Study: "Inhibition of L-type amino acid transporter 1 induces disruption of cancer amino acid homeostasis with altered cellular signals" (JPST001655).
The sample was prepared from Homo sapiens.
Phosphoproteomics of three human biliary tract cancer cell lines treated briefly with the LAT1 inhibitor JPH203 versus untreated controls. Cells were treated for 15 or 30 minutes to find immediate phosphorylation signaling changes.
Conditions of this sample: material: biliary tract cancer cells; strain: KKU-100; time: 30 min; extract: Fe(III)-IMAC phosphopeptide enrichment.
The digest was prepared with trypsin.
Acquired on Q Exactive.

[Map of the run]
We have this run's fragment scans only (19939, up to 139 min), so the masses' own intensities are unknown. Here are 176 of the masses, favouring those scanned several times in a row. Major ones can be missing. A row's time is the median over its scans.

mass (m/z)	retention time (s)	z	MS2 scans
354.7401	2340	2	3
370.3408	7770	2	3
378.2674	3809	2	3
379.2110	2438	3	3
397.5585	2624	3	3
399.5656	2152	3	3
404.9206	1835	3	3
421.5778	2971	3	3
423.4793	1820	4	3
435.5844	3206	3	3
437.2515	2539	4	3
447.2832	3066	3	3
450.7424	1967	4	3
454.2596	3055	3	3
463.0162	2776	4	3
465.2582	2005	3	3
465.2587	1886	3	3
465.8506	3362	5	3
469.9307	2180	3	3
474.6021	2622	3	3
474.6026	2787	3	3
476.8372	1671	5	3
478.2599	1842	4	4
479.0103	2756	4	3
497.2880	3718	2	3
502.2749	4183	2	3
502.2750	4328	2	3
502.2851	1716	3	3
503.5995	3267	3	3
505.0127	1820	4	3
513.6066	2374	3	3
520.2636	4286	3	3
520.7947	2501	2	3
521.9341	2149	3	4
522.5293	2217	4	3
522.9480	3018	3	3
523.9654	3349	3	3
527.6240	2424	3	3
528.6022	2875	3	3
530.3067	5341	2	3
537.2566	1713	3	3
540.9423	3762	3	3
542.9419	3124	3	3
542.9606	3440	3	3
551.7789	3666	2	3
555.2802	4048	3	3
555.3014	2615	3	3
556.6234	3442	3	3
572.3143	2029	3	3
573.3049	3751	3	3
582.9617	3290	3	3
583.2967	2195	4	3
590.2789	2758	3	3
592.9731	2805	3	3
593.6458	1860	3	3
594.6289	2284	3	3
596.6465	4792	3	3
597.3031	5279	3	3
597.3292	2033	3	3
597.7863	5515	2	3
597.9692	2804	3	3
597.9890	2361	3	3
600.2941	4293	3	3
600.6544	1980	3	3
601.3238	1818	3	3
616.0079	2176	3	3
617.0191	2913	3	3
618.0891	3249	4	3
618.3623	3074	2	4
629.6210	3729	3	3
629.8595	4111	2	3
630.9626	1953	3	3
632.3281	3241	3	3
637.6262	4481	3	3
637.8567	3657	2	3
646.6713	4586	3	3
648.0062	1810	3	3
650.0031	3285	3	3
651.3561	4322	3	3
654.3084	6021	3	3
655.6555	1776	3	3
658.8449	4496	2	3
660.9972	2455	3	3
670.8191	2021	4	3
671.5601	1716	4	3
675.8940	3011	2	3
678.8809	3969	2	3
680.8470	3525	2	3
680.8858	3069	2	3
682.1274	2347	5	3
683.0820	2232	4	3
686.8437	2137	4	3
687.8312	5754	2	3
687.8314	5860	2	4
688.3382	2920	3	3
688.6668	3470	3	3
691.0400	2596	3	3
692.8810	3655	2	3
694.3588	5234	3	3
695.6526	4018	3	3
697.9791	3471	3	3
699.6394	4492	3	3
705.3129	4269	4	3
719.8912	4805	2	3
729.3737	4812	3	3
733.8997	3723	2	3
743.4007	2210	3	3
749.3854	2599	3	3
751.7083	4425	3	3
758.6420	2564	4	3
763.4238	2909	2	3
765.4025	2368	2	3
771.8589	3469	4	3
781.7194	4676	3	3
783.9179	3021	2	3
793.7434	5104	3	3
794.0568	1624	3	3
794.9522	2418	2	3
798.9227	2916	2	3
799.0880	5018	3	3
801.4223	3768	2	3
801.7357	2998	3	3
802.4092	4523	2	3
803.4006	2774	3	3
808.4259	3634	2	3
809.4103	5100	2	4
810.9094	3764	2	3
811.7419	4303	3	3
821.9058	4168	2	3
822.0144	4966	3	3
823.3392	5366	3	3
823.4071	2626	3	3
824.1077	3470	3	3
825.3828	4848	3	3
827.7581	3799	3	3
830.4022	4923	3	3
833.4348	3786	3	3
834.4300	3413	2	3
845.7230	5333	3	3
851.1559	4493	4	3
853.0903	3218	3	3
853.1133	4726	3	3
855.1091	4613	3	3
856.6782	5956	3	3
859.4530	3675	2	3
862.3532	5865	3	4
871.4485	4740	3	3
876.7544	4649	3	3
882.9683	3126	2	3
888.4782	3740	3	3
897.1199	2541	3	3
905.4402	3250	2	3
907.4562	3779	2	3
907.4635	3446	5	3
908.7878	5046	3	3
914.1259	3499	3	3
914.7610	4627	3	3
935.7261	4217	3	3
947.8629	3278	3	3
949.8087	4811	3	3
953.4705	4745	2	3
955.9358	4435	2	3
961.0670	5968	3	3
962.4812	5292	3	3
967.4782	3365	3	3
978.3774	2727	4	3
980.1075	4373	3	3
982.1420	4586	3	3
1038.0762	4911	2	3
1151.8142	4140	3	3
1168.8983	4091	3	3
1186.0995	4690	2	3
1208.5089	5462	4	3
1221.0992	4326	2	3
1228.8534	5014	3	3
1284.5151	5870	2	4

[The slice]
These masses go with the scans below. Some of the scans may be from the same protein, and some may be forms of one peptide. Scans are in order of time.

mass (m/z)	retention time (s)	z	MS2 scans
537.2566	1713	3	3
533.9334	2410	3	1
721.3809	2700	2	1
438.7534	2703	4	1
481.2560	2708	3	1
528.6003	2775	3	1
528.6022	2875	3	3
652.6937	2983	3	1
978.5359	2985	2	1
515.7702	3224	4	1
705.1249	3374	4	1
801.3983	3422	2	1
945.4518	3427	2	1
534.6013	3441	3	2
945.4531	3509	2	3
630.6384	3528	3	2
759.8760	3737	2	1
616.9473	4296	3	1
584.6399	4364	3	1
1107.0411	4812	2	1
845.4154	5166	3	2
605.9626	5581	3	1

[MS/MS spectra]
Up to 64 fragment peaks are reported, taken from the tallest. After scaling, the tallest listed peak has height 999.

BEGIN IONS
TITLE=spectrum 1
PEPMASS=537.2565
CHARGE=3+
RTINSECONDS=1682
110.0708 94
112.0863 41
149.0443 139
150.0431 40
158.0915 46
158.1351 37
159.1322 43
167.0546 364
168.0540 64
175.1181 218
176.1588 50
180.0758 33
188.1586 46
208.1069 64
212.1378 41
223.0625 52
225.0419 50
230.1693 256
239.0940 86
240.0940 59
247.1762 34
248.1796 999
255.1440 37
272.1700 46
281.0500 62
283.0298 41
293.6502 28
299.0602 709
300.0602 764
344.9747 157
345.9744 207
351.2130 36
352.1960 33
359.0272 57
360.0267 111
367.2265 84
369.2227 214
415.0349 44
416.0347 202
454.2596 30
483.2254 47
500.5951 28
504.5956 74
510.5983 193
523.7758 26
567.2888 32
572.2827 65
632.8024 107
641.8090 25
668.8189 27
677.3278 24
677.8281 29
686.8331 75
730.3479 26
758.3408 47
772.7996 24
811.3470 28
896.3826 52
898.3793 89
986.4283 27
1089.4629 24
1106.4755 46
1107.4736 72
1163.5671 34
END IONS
Likeliest peptide: no peptide assigned

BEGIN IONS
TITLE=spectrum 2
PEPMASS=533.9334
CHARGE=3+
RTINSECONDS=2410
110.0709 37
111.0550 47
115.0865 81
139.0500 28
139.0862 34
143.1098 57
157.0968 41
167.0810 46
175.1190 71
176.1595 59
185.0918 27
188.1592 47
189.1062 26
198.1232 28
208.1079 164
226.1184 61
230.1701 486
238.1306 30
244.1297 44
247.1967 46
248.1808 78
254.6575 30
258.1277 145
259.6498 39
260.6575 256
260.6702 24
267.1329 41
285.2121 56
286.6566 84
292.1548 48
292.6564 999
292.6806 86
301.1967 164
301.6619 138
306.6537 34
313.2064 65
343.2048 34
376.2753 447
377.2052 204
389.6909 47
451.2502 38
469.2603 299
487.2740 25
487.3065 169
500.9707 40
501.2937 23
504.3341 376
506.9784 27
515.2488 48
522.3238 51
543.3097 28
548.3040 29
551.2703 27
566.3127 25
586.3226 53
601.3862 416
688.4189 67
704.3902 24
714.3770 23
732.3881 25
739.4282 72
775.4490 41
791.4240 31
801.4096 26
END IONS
Likeliest peptide: (+229.16)-M(+15.99)SS(+79.97)PPSSPQK(+229.16)
Certainty: probable, 85%
Close rivals: (+229.16)-M(+15.99)S(+79.97)SPPSSPQK(+229.16) (outside chance, 15%)
From: Fibronectin type-III domain-containing protein 3A (FNDC3A, Q9Y2H6)
Ions assigned (best match): y1 376.2753 | y2 504.3341 | y3 601.3862 | y3^2+ 301.1967 | y4 688.4189 | y5 775.4490 | b1 377.2052 | y2-NH3 487.3065 | y3-NH3^2+ 292.6806 | intact tag 230.1701

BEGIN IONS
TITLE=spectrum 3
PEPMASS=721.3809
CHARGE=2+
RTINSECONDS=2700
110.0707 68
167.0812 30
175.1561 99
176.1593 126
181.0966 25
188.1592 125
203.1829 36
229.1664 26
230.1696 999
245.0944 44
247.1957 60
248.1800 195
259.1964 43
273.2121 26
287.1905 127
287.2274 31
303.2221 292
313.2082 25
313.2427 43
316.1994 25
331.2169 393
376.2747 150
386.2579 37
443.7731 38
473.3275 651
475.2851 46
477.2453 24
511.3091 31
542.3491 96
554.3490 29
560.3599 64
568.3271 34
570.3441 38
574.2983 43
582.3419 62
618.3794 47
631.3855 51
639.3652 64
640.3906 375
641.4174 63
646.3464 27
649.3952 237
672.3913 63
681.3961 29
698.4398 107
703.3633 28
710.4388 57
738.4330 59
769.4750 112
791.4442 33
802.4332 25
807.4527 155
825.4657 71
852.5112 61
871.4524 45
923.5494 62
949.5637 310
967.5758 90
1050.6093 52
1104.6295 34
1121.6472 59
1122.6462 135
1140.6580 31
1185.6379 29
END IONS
Likeliest peptide: (+229.16)-TPM(+15.99)AGVS(+79.97)PK(+229.16)
Certainty: secure, 99%
From: Zinc finger protein 814 (ZNF814, B7Z6K7) (or a close relative)
Ions assigned: y1 376.2747 | y2 473.3275 | b1 331.2169 | b4 646.3464 | b5 703.3633 | b6 802.4332 | y3-H3PO4 542.3491 | y4-H3PO4 641.4174 | y5-H3PO4 698.4398 | y6-H3PO4 769.4750 | b3-CH4SO 511.3091 | b4-CH4SO 582.3419 | b5-CH4SO 639.3652 | b6-CH4SO 738.4330 | b7-H3PO4 871.4524 | a1 303.2221 | p-H3PO4^2+ 672.3913 | intact tag 230.1696

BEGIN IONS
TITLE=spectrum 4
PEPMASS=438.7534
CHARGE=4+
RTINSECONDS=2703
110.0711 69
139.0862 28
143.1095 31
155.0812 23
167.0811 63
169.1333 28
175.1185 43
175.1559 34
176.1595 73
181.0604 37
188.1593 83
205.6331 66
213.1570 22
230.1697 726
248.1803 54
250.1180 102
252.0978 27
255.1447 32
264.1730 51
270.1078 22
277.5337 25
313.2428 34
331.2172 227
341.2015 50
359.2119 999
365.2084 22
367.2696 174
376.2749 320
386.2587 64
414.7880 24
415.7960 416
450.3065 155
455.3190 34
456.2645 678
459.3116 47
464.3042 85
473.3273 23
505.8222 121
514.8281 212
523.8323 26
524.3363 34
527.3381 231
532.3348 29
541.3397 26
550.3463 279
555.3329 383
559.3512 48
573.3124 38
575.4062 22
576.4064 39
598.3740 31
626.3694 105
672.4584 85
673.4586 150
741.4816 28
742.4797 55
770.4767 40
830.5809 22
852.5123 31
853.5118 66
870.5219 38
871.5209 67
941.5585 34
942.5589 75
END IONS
Likeliest peptide: (+229.16)-EPVAES(+79.97)PK(+229.16)K(+229.16)
Certainty: secure, 99%
From: Leukocyte receptor cluster member 8 (LENG8, Q96PV6)
Ions assigned: y1 376.2749 | y2^2+ 367.2696 | y3 830.5809 | y3^2+ 415.7960 | y3^3+ 277.5337 | b1 359.2119 | b2 456.2645 | b3 555.3329 | b4 626.3694 | y4-H3PO4^2+ 450.3065 | y5-H3PO4^2+ 514.8281 | y6-H3PO4^2+ 550.3463 | a1 331.2172 | a3 527.3381 | a4 598.3740 | internal PK(+229.16) 455.3190 | intact tag 230.1697

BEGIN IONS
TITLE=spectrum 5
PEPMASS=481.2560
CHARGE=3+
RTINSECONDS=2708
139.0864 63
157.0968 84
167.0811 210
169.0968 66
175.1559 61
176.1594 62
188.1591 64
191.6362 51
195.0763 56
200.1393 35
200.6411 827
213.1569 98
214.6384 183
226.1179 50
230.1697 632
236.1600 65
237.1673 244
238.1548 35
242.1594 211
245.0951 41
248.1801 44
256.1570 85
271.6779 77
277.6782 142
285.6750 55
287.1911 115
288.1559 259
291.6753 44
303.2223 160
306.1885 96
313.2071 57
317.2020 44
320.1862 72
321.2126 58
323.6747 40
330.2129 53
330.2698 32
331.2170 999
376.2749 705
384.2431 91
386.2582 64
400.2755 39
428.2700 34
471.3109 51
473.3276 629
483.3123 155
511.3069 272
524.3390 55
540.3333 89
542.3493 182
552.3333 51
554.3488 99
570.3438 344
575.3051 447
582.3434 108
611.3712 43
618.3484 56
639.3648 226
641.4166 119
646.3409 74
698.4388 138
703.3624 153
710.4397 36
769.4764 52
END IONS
Same neutral mass as scan 3, at another charge and at about the same time. Recurring here: that scan's b1, b4, b5, y1 and y2.
Likeliest peptide: (+229.16)-TPM(+15.99)AGVS(+79.97)PK(+229.16)
Certainty: secure, 99%
From: Zinc finger protein 814 (ZNF814, B7Z6K7) (or a close relative)
Ions assigned: y1 376.2749 | y2 473.3276 | y2^2+ 237.1673 | b1 331.2170 | b2 428.2700 | b3 575.3051 | b4 646.3409 | b5 703.3624 | y3-H3PO4 542.3493 | y3-H3PO4^2+ 271.6779 | y4-H3PO4 641.4166 | y4-H3PO4^2+ 321.2126 | y5-H3PO4 698.4388 | y6-H3PO4 769.4764 | b3-CH4SO 511.3069 | b4-CH4SO 582.3434 | b5-CH4SO 639.3648 | a1 303.2223 | a2 400.2755 | a4 618.3484 | internal GV 157.0968 | internal PM(+15.99) 245.0951 | intact tag 230.1697

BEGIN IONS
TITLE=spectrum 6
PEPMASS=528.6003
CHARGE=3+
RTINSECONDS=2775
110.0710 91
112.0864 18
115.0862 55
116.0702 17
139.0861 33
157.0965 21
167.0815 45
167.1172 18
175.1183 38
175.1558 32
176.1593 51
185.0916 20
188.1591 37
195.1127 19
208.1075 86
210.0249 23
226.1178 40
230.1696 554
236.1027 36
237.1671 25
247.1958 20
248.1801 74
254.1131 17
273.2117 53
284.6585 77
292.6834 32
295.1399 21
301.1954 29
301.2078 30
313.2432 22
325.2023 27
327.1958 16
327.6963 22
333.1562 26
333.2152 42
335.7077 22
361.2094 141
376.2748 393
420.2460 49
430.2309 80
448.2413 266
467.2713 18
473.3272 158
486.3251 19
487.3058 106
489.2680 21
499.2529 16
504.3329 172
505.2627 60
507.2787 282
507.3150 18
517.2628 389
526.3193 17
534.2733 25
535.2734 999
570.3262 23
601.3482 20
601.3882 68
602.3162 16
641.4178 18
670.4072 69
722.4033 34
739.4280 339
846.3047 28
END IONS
Against scan 2, this peptide measures about 16.00 Da lighter. Shared peaks include that scan's y1, y2, y3 and y3^2+. Moved by the same mass: scan 2's b1 to 361.2094.
Likeliest peptide: (+229.16)-MSSPPSS(+79.97)PQK(+229.16)
Certainty: probable, 95%
From: Fibronectin type-III domain-containing protein 3A (FNDC3A, Q9Y2H6)
Ions assigned: y1 376.2748 | y2 504.3329 | y3 601.3882 | y3^2+ 301.1954 | b1 361.2094 | b2 448.2413 | b3 535.2734 | y2-H2O 486.3251 | y2-NH3 487.3058 | y3-NH3^2+ 292.6834 | y4-H3PO4 670.4072 | y4-H3PO4^2+ 335.7077 | b2-H2O 430.2309 | b3-H2O 517.2628 | a1 333.2152 | a2 420.2460 | a3 507.2787 | internal SP-CO 157.0965 | internal SP-H2O 167.0815 | internal PP-CO 167.1172 | internal SP 185.0916 | internal PP 195.1127 | internal PQ 226.1178 | intact tag 230.1696

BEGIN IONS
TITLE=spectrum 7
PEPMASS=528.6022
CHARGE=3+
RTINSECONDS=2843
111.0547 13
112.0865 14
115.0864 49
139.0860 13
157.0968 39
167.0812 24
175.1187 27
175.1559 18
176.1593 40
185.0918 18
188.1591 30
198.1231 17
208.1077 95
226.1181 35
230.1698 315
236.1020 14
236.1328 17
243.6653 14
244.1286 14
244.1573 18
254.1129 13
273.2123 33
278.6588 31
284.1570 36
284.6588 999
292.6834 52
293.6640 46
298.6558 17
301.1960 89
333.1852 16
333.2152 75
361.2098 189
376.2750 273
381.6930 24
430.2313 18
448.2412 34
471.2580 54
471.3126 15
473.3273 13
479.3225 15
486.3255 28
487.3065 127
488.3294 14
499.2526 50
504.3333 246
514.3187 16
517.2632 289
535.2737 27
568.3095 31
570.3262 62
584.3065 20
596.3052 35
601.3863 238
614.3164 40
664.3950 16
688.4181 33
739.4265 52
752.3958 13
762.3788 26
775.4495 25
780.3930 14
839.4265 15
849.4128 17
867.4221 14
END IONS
The same precursor as scan 6. A modification may sit on another residue here, which would move the fragments between the two sites. The peaks in common include that scan's b1, b2, y1, y2, y3 and y3^2+.
Likeliest peptide: (+229.16)-MSS(+79.97)PPSSPQK(+229.16)
Certainty: probable, 85%
Close rivals: (+229.16)-MSSPPS(+79.97)SPQK(+229.16) (outside chance, 10%)
From: Fibronectin type-III domain-containing protein 3A (FNDC3A, Q9Y2H6)
Ions assigned (best match): y1 376.2750 | y2 504.3333 | y3 601.3863 | y3^2+ 301.1960 | y4 688.4181 | y5 775.4495 | b1 361.2098 | b2 448.2412 | y2-H2O 486.3255 | y2-NH3 487.3065 | y2-NH3^2+ 244.1573 | y3-NH3^2+ 292.6834 | b2-H2O 430.2313 | b3-H3PO4 517.2632 | b4-H3PO4 614.3164 | a1 333.2152 | internal PS-CO 157.0968 | internal PS-H2O 167.0812 | internal PS 185.0918 | internal PQ-CO 198.1231 | internal PQ 226.1181 | intact tag 230.1698

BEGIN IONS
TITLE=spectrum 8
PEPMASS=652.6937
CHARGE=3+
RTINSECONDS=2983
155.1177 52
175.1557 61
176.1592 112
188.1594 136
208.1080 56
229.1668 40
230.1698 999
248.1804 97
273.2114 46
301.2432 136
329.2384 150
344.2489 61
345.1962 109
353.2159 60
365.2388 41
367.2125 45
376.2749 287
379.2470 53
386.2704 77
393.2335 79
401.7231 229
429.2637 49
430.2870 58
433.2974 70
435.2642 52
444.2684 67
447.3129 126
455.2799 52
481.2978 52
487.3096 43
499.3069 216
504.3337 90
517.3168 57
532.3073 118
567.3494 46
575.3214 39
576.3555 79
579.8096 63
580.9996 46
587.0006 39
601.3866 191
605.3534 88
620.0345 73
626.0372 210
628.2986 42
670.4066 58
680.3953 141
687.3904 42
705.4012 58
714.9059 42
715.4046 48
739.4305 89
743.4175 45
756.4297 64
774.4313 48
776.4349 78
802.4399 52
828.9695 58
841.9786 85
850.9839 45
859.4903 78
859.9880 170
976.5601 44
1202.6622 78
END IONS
Likeliest peptide: (+229.16)-VTS(+79.97)PEK(+229.16)AEEAK(+229.16)
Certainty: secure, 99%
From: cAMP-regulated phosphoprotein 19 (ARPP19, P56211)
Ions assigned: y1 376.2749 | y2 447.3129 | y3 576.3555 | y4 705.4012 | y5 776.4349 | y6^2+ 567.3494 | y8^2+ 680.3953 | b1 329.2384 | b2 430.2870 | y4-H2O 687.3904 | y9-H3PO4^2+ 714.9059 | b3-H3PO4 499.3069 | a1 301.2432 | p-H3PO4^3+ 620.0345 | intact tag 230.1698 | y9-H3PO4^2+ isotope 715.4046

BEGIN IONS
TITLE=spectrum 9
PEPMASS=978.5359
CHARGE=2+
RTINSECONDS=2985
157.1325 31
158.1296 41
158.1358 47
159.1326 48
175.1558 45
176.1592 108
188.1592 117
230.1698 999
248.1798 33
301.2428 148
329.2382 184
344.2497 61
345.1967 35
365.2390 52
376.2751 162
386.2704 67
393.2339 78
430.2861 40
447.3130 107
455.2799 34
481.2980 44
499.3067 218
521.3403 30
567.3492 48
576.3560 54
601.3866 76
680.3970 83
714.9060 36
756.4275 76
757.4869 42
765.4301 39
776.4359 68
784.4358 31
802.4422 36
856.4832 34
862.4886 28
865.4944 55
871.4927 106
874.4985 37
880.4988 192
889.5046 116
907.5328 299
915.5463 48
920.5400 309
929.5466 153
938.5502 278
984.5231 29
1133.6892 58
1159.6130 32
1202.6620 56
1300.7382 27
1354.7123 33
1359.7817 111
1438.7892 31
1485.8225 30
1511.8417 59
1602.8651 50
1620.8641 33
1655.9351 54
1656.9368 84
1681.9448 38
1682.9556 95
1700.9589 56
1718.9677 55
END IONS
The same neutral mass as scan 8, in a different charge state and at about the same time. The peaks in common include that scan's b1, b2, y1, y2, y3, y5, y6^2+ and y8^2+.
Likeliest peptide: (+229.16)-VTS(+79.97)PEK(+229.16)AEEAK(+229.16)
Certainty: secure, 99%
From: cAMP-regulated phosphoprotein 19 (ARPP19, P56211)
Ions assigned: y1 376.2751 | y2 447.3130 | y3 576.3560 | y5 776.4359 | y6 1133.6892 | y6^2+ 567.3492 | y8 1359.7817 | y8^2+ 680.3970 | b1 329.2382 | b2 430.2861 | y9-H3PO4^2+ 714.9060 | y10-H3PO4^2+ 765.4301 | b3-H3PO4 499.3067 | a1 301.2428 | p-H3PO4^2+ 929.5466 | internal PEK(+229.16)AE 784.4358 | intact tag 230.1698

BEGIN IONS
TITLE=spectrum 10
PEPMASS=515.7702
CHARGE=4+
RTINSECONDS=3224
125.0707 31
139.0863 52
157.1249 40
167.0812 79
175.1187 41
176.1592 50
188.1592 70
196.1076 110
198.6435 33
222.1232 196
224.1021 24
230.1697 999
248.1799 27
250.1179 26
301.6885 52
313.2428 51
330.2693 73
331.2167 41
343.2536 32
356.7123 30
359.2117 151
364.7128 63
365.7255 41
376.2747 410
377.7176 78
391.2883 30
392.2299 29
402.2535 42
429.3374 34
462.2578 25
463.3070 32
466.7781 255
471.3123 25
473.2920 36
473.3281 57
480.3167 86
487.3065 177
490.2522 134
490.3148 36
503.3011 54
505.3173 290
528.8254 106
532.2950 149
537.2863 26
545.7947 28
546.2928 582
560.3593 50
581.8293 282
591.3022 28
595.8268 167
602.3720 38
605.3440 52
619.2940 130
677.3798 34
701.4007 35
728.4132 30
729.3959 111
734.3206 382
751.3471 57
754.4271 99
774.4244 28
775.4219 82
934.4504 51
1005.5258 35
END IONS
Likeliest peptide: (+229.16)-EMEDK(+229.16)VTS(+79.97)PEK(+229.16)
Certainty: favoured, 75%
Close rivals: (+229.16)-EMEDK(+229.16)VT(+79.97)SPEK(+229.16) (outside chance, 20%)
From: cAMP-regulated phosphoprotein 19 (ARPP19, P56211)
Ions assigned (best match): y1 376.2747 | y2 505.3173 | y3 602.3720 | y3^2+ 301.6885 | b1 359.2117 | b2 490.2522 | b3 619.2940 | b4 734.3206 | b5^2+ 546.2928 | b6^2+ 595.8268 | y2-H2O 487.3065 | b5-H2O^2+ 537.2863 | a1 331.2167 | a2 462.2578 | a3 591.3022 | internal DK(+229.16) 473.2920 | internal EDK(+229.16)V 701.4007 | intact tag 230.1697

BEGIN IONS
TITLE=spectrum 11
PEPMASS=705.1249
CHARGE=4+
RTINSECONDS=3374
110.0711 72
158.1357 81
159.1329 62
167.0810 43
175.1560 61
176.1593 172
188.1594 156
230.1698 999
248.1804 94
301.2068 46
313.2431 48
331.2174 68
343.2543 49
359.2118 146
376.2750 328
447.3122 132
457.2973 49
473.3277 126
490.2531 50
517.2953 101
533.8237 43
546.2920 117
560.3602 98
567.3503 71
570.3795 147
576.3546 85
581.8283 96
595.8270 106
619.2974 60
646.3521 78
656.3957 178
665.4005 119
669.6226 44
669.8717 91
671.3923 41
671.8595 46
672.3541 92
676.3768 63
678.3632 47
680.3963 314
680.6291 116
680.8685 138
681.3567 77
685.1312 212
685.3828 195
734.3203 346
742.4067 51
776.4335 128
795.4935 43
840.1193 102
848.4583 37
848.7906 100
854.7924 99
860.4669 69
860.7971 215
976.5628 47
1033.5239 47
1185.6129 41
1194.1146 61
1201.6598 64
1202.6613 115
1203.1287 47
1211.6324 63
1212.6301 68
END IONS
Relative to scan 8, the neutral mass is about 861.41 Da heavier. The peaks in common include that scan's y1, y2, y3, y5, y6^2+ and y8^2+.
Likeliest peptide: (+229.16)-EMEDK(+229.16)VTS(+79.97)PEK(+229.16)AEEAK(+229.16)
Certainty: probable, 95%
From: cAMP-regulated phosphoprotein 19 (ARPP19, P56211)
Ions assigned: y1 376.2750 | y2 447.3122 | y3 576.3546 | y5 776.4335 | y6^2+ 567.3503 | y8^2+ 680.3963 | b1 359.2118 | b2 490.2531 | b3 619.2974 | b4 734.3203 | b5^2+ 546.2920 | b6^2+ 595.8270 | b7^2+ 646.3521 | b11^3+ 681.3567 | y8-H2O^2+ 671.3923 | b8-H3PO4^2+ 680.8685 | a1 331.2174 | p-H3PO4^4+ 680.6291 | intact tag 230.1698

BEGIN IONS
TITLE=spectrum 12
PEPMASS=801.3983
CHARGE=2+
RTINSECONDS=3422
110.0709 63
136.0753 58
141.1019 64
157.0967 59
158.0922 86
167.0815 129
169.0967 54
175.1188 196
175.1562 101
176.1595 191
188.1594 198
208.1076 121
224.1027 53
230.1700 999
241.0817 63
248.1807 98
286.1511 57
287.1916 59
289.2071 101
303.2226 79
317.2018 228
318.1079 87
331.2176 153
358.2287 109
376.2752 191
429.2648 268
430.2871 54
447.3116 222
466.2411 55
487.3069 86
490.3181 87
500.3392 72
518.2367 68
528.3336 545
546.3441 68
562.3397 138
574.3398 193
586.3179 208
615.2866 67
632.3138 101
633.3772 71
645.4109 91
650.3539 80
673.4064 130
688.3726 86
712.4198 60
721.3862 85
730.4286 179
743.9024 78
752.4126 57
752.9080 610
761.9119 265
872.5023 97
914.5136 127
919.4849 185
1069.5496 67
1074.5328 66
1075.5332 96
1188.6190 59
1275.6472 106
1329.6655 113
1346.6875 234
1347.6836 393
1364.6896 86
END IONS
Likeliest peptide: (+229.16)-SLGSVQAPS(+79.97)YGAR
Certainty: secure, 99%
From: Keratin, type I cytoskeletal 18 (KRT18, P05783) (or a close relative)
Ions assigned: y1 175.1188 | y4 466.2411 | b1 317.2018 | b2 430.2871 | b3 487.3069 | b4 574.3398 | b5 673.4064 | b7 872.5023 | y1-NH3 158.0922 | y3-NH3 286.1511 | y6-H3PO4 632.3138 | y11-H3PO4 1074.5328 | a1 289.2071 | a4 546.3441 | a5 645.4109 | p-H3PO4^2+ 752.4126 | immonium Y 136.0753 | intact tag 230.1700

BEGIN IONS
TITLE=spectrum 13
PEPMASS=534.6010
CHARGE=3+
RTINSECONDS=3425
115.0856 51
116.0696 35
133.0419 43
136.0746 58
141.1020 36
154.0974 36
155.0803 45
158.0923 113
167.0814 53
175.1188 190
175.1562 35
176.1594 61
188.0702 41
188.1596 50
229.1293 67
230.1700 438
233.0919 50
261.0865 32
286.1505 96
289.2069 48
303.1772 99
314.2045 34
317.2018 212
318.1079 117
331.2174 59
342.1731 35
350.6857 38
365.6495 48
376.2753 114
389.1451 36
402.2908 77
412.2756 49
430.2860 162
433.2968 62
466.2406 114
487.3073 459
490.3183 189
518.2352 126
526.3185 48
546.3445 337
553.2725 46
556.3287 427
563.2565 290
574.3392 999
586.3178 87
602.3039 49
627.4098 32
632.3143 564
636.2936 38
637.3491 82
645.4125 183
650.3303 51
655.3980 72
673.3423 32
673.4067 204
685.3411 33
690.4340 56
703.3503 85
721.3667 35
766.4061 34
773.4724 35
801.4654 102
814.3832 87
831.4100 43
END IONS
The same neutral mass as scan 12, at another charge and at about the same time. The peaks in common include scan 12's b1, b2, b3, b4, b5, y1 and y4.
Likeliest peptide: (+229.16)-SLGSVQAPS(+79.97)YGAR
Certainty: secure, 99%
From: Keratin, type I cytoskeletal 18 (KRT18, P05783) (or a close relative)
Ions assigned: y1 175.1188 | y3 303.1772 | y4 466.2406 | y6^2+ 365.6495 | b1 317.2018 | b2 430.2860 | b3 487.3073 | b4 574.3392 | b5 673.4067 | b6 801.4654 | y1-NH3 158.0923 | y2-NH3 229.1293 | y3-NH3 286.1505 | y6-H3PO4 632.3143 | y7-H3PO4 703.3503 | y8-H3PO4 831.4100 | b2-H2O 412.2756 | b4-H2O 556.3287 | b5-H2O 655.3980 | a1 289.2069 | a2 402.2908 | a4 546.3445 | a5 645.4125 | a6 773.4724 | immonium Y 136.0746 | intact tag 230.1700

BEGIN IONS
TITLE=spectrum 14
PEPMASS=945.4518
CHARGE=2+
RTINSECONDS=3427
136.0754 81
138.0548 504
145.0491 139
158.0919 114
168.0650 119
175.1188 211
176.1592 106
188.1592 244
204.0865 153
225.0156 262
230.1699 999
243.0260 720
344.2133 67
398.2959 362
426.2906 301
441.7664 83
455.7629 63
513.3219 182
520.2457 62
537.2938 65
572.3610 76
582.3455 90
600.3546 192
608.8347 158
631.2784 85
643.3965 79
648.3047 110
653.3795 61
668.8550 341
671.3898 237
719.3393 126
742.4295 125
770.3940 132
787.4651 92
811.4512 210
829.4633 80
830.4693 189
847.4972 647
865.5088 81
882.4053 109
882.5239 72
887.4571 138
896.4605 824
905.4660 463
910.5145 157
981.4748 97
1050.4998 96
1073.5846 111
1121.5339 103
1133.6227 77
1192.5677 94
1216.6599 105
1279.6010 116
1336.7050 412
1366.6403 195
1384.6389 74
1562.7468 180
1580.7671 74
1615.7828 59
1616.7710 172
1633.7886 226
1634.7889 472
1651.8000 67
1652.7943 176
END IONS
Likeliest peptide: (+229.16)-PVSSAAS(+79.97)VYAGAGGSGSR
Certainty: secure, 99%
From: Keratin, type I cytoskeletal 18 (KRT18, P05783) (or a close relative)
Ions assigned: y1 175.1188 | y6 520.2457 | y8 648.3047 | y9 719.3393 | y10 882.4053 | y11 981.4748 | b2 426.2906 | b3 513.3219 | b4 600.3546 | b5 671.3898 | b6 742.4295 | y1-NH3 158.0919 | y8-NH3 631.2784 | y12-H3PO4 1050.4998 | y13-H3PO4 1121.5339 | y14-H3PO4 1192.5677 | y15-H3PO4 1279.6010 | y16-H3PO4 1366.6403 | b4-H2O 582.3455 | b5-H2O 653.3795 | b7-H3PO4 811.4512 | b8-H3PO4 910.5145 | b9-H3PO4 1073.5846 | a2 398.2959 | a4 572.3610 | a5 643.3965 | p-H3PO4^2+ 896.4605 | immonium Y 136.0754 | intact tag 230.1699

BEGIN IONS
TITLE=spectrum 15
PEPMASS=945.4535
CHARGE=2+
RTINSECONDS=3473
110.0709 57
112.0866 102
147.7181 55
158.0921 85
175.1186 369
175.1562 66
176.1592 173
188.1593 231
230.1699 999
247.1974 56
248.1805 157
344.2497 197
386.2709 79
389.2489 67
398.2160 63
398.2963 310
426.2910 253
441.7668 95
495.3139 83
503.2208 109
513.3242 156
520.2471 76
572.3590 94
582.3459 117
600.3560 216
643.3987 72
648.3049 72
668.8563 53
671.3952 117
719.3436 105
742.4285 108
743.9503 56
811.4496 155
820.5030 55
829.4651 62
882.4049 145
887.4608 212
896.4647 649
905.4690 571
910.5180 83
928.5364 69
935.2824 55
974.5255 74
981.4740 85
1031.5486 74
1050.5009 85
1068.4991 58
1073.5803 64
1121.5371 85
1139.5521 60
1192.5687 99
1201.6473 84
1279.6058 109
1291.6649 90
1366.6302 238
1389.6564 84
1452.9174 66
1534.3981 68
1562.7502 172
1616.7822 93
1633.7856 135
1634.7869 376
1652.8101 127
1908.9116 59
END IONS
Same precursor as scan 14. Shared peaks include that scan's b5, b6, y1, y6, y8, y9, y10 and y11.
Likeliest peptide: (+229.16)-PVSSAAS(+79.97)VYAGAGGSGSR
Certainty: secure, 99%
From: Keratin, type I cytoskeletal 18 (KRT18, P05783) (or a close relative)
Ions assigned: y1 175.1186 | y6 520.2471 | y8 648.3049 | y9 719.3436 | y10 882.4049 | y11 981.4740 | b2 426.2910 | b3 513.3242 | b4 600.3560 | b5 671.3952 | b6 742.4285 | y1-NH3 158.0921 | y6-NH3 503.2208 | y12-H3PO4 1050.5009 | y13-H3PO4 1121.5371 | y14-H3PO4 1192.5687 | y15-H3PO4 1279.6058 | y16-H3PO4 1366.6302 | b3-H2O 495.3139 | b4-H2O 582.3459 | b7-H3PO4 811.4496 | b8-H3PO4 910.5180 | b9-H3PO4 1073.5803 | b11-H3PO4 1201.6473 | a2 398.2963 | a4 572.3590 | a5 643.3987 | p-H3PO4^2+ 896.4647 | immonium R-NH3 112.0866 | intact tag 230.1699

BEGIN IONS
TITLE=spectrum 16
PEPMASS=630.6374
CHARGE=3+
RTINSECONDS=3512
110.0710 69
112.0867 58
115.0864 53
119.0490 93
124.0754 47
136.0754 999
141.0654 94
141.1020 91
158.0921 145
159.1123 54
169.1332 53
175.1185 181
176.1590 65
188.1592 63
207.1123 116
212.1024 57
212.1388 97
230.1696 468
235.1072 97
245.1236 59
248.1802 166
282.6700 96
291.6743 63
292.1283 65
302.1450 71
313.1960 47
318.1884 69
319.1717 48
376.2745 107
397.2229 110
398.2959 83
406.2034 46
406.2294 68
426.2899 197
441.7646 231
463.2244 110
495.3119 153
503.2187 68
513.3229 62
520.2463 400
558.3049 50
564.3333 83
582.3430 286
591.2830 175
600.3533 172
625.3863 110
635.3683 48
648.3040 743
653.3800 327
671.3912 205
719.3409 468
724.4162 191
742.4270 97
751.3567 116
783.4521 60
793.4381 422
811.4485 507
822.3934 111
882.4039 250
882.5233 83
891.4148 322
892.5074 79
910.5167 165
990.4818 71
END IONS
The same neutral mass as scan 14, at another charge. A modification may sit on another residue here, which would move the fragments between the two sites. The peaks in common include that scan's b2, b3, y1, y6, y8, y9 and y10.
Likeliest peptide: (+229.16)-PVSS(+79.97)AASVYAGAGGSGSR
Certainty: uncertain, 60%
Close rivals: (+229.16)-PVS(+79.97)SAASVYAGAGGSGSR (outside chance, 30%); (+229.16)-PVSSAAS(+79.97)VYAGAGGSGSR (outside chance, 5%)
From: Keratin, type I cytoskeletal 18 (KRT18, P05783) (or a close relative)
Ions assigned (best match): y1 175.1185 | y3 319.1717 | y4 406.2034 | y5 463.2244 | y6 520.2463 | y7 591.2830 | y8 648.3040 | y9 719.3409 | y10 882.4039 | b2 426.2899 | b3 513.3229 | b5 751.3567 | b6 822.3934 | y1-NH3 158.0921 | y2-NH3 245.1236 | y3-NH3 302.1450 | y6-NH3 503.2187 | b3-H2O 495.3119 | b4-H3PO4 582.3430 | b5-H3PO4 653.3800 | b6-H3PO4 724.4162 | b7-H3PO4 811.4485 | b7-H2O 891.4148 | b8-H3PO4 910.5167 | b8-H2O 990.4818 | a2 398.2959 | internal YA-CO 207.1123 | internal YA 235.1072 | internal YAG 292.1283 | immonium R-NH3 112.0867 | immonium Y 136.0754 | intact tag 230.1696

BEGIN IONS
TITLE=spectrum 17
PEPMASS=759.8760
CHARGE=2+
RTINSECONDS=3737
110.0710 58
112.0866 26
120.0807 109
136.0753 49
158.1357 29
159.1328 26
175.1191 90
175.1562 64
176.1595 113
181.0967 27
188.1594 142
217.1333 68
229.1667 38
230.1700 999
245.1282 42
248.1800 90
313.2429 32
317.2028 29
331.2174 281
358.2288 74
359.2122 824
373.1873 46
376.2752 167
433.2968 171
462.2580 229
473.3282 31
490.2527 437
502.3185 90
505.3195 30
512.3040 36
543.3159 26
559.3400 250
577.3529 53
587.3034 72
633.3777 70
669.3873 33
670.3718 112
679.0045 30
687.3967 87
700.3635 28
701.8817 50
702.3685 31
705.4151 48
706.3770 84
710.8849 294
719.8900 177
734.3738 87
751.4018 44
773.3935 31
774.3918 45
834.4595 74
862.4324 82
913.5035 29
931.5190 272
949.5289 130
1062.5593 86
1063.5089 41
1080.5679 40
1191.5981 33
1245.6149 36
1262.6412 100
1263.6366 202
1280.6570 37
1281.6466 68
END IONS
Likeliest peptide: (+229.16)-EMPFQGS(+79.97)GK(+229.16)
Certainty: secure, 99%
From: Interleukin-4 receptor subunit alpha (IL4R, P24394)
Ions assigned: y1 376.2752 | y2 433.2968 | b1 359.2122 | b2 490.2527 | b3 587.3034 | b4 734.3738 | b5 862.4324 | y3-H3PO4 502.3185 | y4-H3PO4 559.3400 | y5-H3PO4 687.3967 | y6-H3PO4 834.4595 | y7-H3PO4 931.5190 | y8-H3PO4 1062.5593 | a1 331.2174 | a2 462.2580 | a4 706.3770 | p-H3PO4^2+ 710.8849 | internal PF-CO 217.1333 | internal PF 245.1282 | internal PFQ 373.1873 | immonium F 120.0807 | intact tag 230.1700

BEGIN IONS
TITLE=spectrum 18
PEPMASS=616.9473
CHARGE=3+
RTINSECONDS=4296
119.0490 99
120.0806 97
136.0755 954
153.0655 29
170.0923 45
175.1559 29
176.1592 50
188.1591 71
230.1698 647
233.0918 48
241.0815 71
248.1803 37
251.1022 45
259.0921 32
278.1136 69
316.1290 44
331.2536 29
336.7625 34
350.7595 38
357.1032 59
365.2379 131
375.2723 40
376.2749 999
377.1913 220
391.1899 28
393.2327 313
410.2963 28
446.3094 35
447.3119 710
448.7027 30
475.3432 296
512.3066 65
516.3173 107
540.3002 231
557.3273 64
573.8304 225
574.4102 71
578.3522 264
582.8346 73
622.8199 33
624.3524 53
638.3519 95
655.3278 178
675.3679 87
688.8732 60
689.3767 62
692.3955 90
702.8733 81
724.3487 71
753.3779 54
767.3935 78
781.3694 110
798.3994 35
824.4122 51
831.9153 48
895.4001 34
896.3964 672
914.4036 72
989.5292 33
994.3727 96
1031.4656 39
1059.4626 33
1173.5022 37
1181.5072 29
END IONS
Likeliest peptide: (+229.16)-YFDS(+79.97)GDYNMAK(+229.16)
Certainty: secure, 99%
From: cAMP-regulated phosphoprotein 19 (ARPP19, P56211) (or a close relative)
Ions assigned: y1 376.2749 | y2 447.3119 | y3 578.3522 | y4 692.3955 | b1 393.2327 | b2 540.3002 | b3 655.3278 | b6 994.3727 | y4-NH3 675.3679 | b4-H3PO4 724.3487 | b5-H3PO4 781.3694 | b6-H3PO4 896.3964 | b7-H3PO4 1059.4626 | b8-H3PO4 1173.5022 | a1 365.2379 | a2 512.3066 | internal YN 278.1136 | immonium F 120.0806 | immonium Y 136.0755 | intact tag 230.1698

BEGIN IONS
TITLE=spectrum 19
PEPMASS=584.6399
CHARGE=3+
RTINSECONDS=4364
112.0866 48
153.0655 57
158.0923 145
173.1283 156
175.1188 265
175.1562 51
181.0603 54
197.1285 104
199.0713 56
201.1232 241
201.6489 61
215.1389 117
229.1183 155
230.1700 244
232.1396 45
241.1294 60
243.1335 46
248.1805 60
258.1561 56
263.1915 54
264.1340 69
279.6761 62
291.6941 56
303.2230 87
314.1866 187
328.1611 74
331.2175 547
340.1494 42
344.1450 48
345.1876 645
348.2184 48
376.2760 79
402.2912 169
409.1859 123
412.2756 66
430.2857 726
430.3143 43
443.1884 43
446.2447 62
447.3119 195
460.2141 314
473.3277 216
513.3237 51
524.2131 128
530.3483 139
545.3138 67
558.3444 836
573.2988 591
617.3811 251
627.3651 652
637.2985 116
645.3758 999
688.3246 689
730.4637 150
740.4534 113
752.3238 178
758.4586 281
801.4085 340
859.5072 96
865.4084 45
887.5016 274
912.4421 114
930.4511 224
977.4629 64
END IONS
Likeliest peptide: (+229.16)-TVQSLEIDLDSM(+15.99)R
Certainty: secure, 99%
From: Keratin, type I cytoskeletal 18 (KRT18, P05783) (or a close relative)
Ions assigned: y1 175.1188 | y3 409.1859 | y4 524.2131 | y5 637.2985 | y6 752.3238 | y7 865.4084 | b1 331.2175 | b2 430.2857 | b3 558.3444 | b4 645.3758 | b5 758.4586 | b6 887.5016 | y1-NH3 158.0923 | y2-CH4SO 258.1561 | y2-NH3^2+ 153.0655 | y3-CH4SO 345.1876 | y4-CH4SO 460.2141 | y5-CH4SO 573.2988 | y6-CH4SO 688.3246 | y7-CH4SO 801.4085 | y8-CH4SO 930.4511 | b2-H2O 412.2756 | b4-H2O 627.3651 | b5-H2O 740.4534 | a1 303.2230 | a2 402.2912 | a3 530.3483 | a4 617.3811 | a5 730.4637 | a6 859.5072 | internal SL-CO 173.1283 | internal SL 201.1232 | internal LE-CO 215.1389 | internal ID 229.1183 | internal LE 243.1335 | internal DLD 344.1450 | immonium R-NH3 112.0866 | intact tag 230.1700

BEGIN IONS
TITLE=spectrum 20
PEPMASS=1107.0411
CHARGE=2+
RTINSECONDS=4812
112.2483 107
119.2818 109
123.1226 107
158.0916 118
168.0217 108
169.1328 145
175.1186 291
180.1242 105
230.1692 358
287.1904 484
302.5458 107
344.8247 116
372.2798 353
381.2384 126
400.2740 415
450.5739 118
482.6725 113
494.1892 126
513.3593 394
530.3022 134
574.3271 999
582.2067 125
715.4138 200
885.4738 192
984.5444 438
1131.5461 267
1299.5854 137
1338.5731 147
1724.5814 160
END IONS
Likeliest peptide: (+229.16)-GLLSDS(+79.97)MTDVPVDTGVAAR
Certainty: uncertain, 60%
Close rivals: (+229.16)-GLLSDSMT(+79.97)DVPVDTGVAAR (outside chance, 25%); another sequence or form (outside chance, 15%)
From: Tumor protein D54 (TPD52L2, O43399)
Ions assigned (best match): y1 175.1186 | y6 574.3271 | y9 885.4738 | y10 984.5444 | b1 287.1904 | b2 400.2740 | b3 513.3593 | b5 715.4138 | y1-NH3 158.0916 | b9-H3PO4 1131.5461 | a2 372.2798 | intact tag 230.1692

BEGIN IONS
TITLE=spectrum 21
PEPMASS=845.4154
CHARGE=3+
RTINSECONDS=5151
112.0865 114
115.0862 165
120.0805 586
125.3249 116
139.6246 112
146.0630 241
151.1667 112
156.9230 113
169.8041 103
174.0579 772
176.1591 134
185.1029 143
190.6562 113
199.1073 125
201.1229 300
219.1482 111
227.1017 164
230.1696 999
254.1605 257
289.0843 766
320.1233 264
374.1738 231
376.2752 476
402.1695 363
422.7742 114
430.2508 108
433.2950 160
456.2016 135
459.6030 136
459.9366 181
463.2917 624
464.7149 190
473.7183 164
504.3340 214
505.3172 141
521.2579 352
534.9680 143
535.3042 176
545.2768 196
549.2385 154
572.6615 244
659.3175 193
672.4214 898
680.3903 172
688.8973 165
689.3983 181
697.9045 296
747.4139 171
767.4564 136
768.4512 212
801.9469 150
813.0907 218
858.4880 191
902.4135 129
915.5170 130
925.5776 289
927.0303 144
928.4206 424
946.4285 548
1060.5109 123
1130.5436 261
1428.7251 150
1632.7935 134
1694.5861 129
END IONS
Likeliest peptide: (+42.01)-MDLFGDLPEPERS(+79.97)PRPAAGK(+229.16)
Certainty: secure, 99%
From: Integrin-linked kinase-associated serine/threonine phosphatase 2C (ILKAP, Q9H0C8)
Ions assigned: y1 376.2752 | y2 433.2950 | y3 504.3340 | y5 672.4214 | y7 925.5776 | y7^2+ 463.2917 | b1 174.0579 | b2 289.0843 | b3 402.1695 | b4 549.2385 | y11-H3PO4^2+ 688.8973 | y13-H3PO4^2+ 801.9469 | y14-H3PO4^2+ 858.4880 | a1 146.0630 | a3 374.1738 | internal FGD 320.1233 | immonium R-NH3 112.0865 | immonium F 120.0805 | intact tag 230.1696 | y11-H3PO4^2+ isotope 689.3983

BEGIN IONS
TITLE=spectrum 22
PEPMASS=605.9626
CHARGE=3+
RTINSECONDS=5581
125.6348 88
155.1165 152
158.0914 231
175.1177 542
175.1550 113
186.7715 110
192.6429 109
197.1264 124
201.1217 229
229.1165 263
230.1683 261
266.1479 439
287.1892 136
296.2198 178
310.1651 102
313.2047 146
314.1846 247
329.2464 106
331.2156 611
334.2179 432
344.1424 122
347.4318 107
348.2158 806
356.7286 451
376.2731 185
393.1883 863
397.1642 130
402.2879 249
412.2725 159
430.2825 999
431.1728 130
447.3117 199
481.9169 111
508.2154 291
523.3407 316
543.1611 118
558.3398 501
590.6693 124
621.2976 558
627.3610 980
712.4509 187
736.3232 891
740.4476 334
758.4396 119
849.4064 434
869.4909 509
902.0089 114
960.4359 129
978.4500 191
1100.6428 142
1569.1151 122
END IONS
Against scan 19, the neutral mass is about 63.97 Da heavier. Recurring here: that scan's b1, b2, b3 and y1.
Likeliest peptide: (+229.16)-TVQS(+79.97)LEIDLDSMR
Certainty: secure, 99%
From: Keratin, type I cytoskeletal 18 (KRT18, P05783) (or a close relative)
Ions assigned: y1 175.1177 | y3 393.1883 | y4 508.2154 | y5 621.2976 | y6 736.3232 | y7 849.4064 | y8 978.4500 | b1 331.2156 | b2 430.2825 | b3 558.3398 | y1-NH3 158.0914 | y8-H2O 960.4359 | b2-H2O 412.2725 | b4-H3PO4 627.3610 | b5-H3PO4 740.4476 | b6-H3PO4 869.4909 | a2 402.2879 | internal ID-CO 201.1217 | internal ID 229.1165 | internal DLD 344.1424 | internal DLDS 431.1728 | intact tag 230.1683

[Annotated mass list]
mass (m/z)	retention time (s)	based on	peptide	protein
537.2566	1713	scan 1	unknown	-
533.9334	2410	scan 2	(+229.16)-M(+15.99)SS(+79.97)PPSSPQK(+229.16) (site uncertain)	FNDC3A
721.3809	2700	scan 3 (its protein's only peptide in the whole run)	(+229.16)-TPM(+15.99)AGVS(+79.97)PK(+229.16)	ZNF814 (or a close relative) (rests on one peptide)
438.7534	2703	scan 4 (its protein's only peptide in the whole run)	(+229.16)-EPVAES(+79.97)PK(+229.16)K(+229.16)	LENG8 (rests on one peptide)
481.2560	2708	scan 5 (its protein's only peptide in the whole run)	(+229.16)-TPM(+15.99)AGVS(+79.97)PK(+229.16)	ZNF814 (or a close relative) (rests on one peptide)
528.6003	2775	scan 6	(+229.16)-MSSPPSS(+79.97)PQK(+229.16)	FNDC3A
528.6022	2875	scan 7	(+229.16)-MSS(+79.97)PPSSPQK(+229.16) (site uncertain)	FNDC3A
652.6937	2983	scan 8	(+229.16)-VTS(+79.97)PEK(+229.16)AEEAK(+229.16)	ARPP19
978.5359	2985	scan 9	(+229.16)-VTS(+79.97)PEK(+229.16)AEEAK(+229.16)	ARPP19
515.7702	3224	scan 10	(+229.16)-EMEDK(+229.16)VTS(+79.97)PEK(+229.16) (site uncertain)	ARPP19
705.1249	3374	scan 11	(+229.16)-EMEDK(+229.16)VTS(+79.97)PEK(+229.16)AEEAK(+229.16)	ARPP19
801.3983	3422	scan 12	(+229.16)-SLGSVQAPS(+79.97)YGAR	KRT18 (or a close relative)
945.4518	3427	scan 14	(+229.16)-PVSSAAS(+79.97)VYAGAGGSGSR	KRT18 (or a close relative)
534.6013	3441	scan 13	(+229.16)-SLGSVQAPS(+79.97)YGAR	KRT18 (or a close relative)
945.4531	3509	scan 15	(+229.16)-PVSSAAS(+79.97)VYAGAGGSGSR	KRT18 (or a close relative)
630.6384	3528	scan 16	(+229.16)-PVSS(+79.97)AASVYAGAGGSGSR (site uncertain)	KRT18 (or a close relative)
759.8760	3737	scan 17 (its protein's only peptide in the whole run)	(+229.16)-EMPFQGS(+79.97)GK(+229.16)	IL4R (rests on one peptide)
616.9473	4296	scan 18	(+229.16)-YFDS(+79.97)GDYNMAK(+229.16)	ARPP19 (or a close relative)
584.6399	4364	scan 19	(+229.16)-TVQSLEIDLDSM(+15.99)R	KRT18 (or a close relative)
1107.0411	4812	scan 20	(+229.16)-GLLSDS(+79.97)MTDVPVDTGVAAR (site uncertain)	TPD52L2
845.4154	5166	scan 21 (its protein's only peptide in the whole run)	(+42.01)-MDLFGDLPEPERS(+79.97)PRPAAGK(+229.16)	ILKAP (rests on one peptide)
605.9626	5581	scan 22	(+229.16)-TVQS(+79.97)LEIDLDSMR	KRT18 (or a close relative)

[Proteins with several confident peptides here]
- Scans 8, 9, 10, 11 and 18: 4 peptides of cAMP-regulated phosphoprotein 19 (ARPP19, P56211). These scans cover residues 16-31 and 59-69 of its 112 residues. 1 of the peptides could also come from a close relative.
- Scans 12, 13, 14, 15, 16, 19 and 22: 3 peptides of Keratin, type I cytoskeletal 18 (KRT18, P05783). These scans cover residues 15-45 and 302-314 of its 430 residues.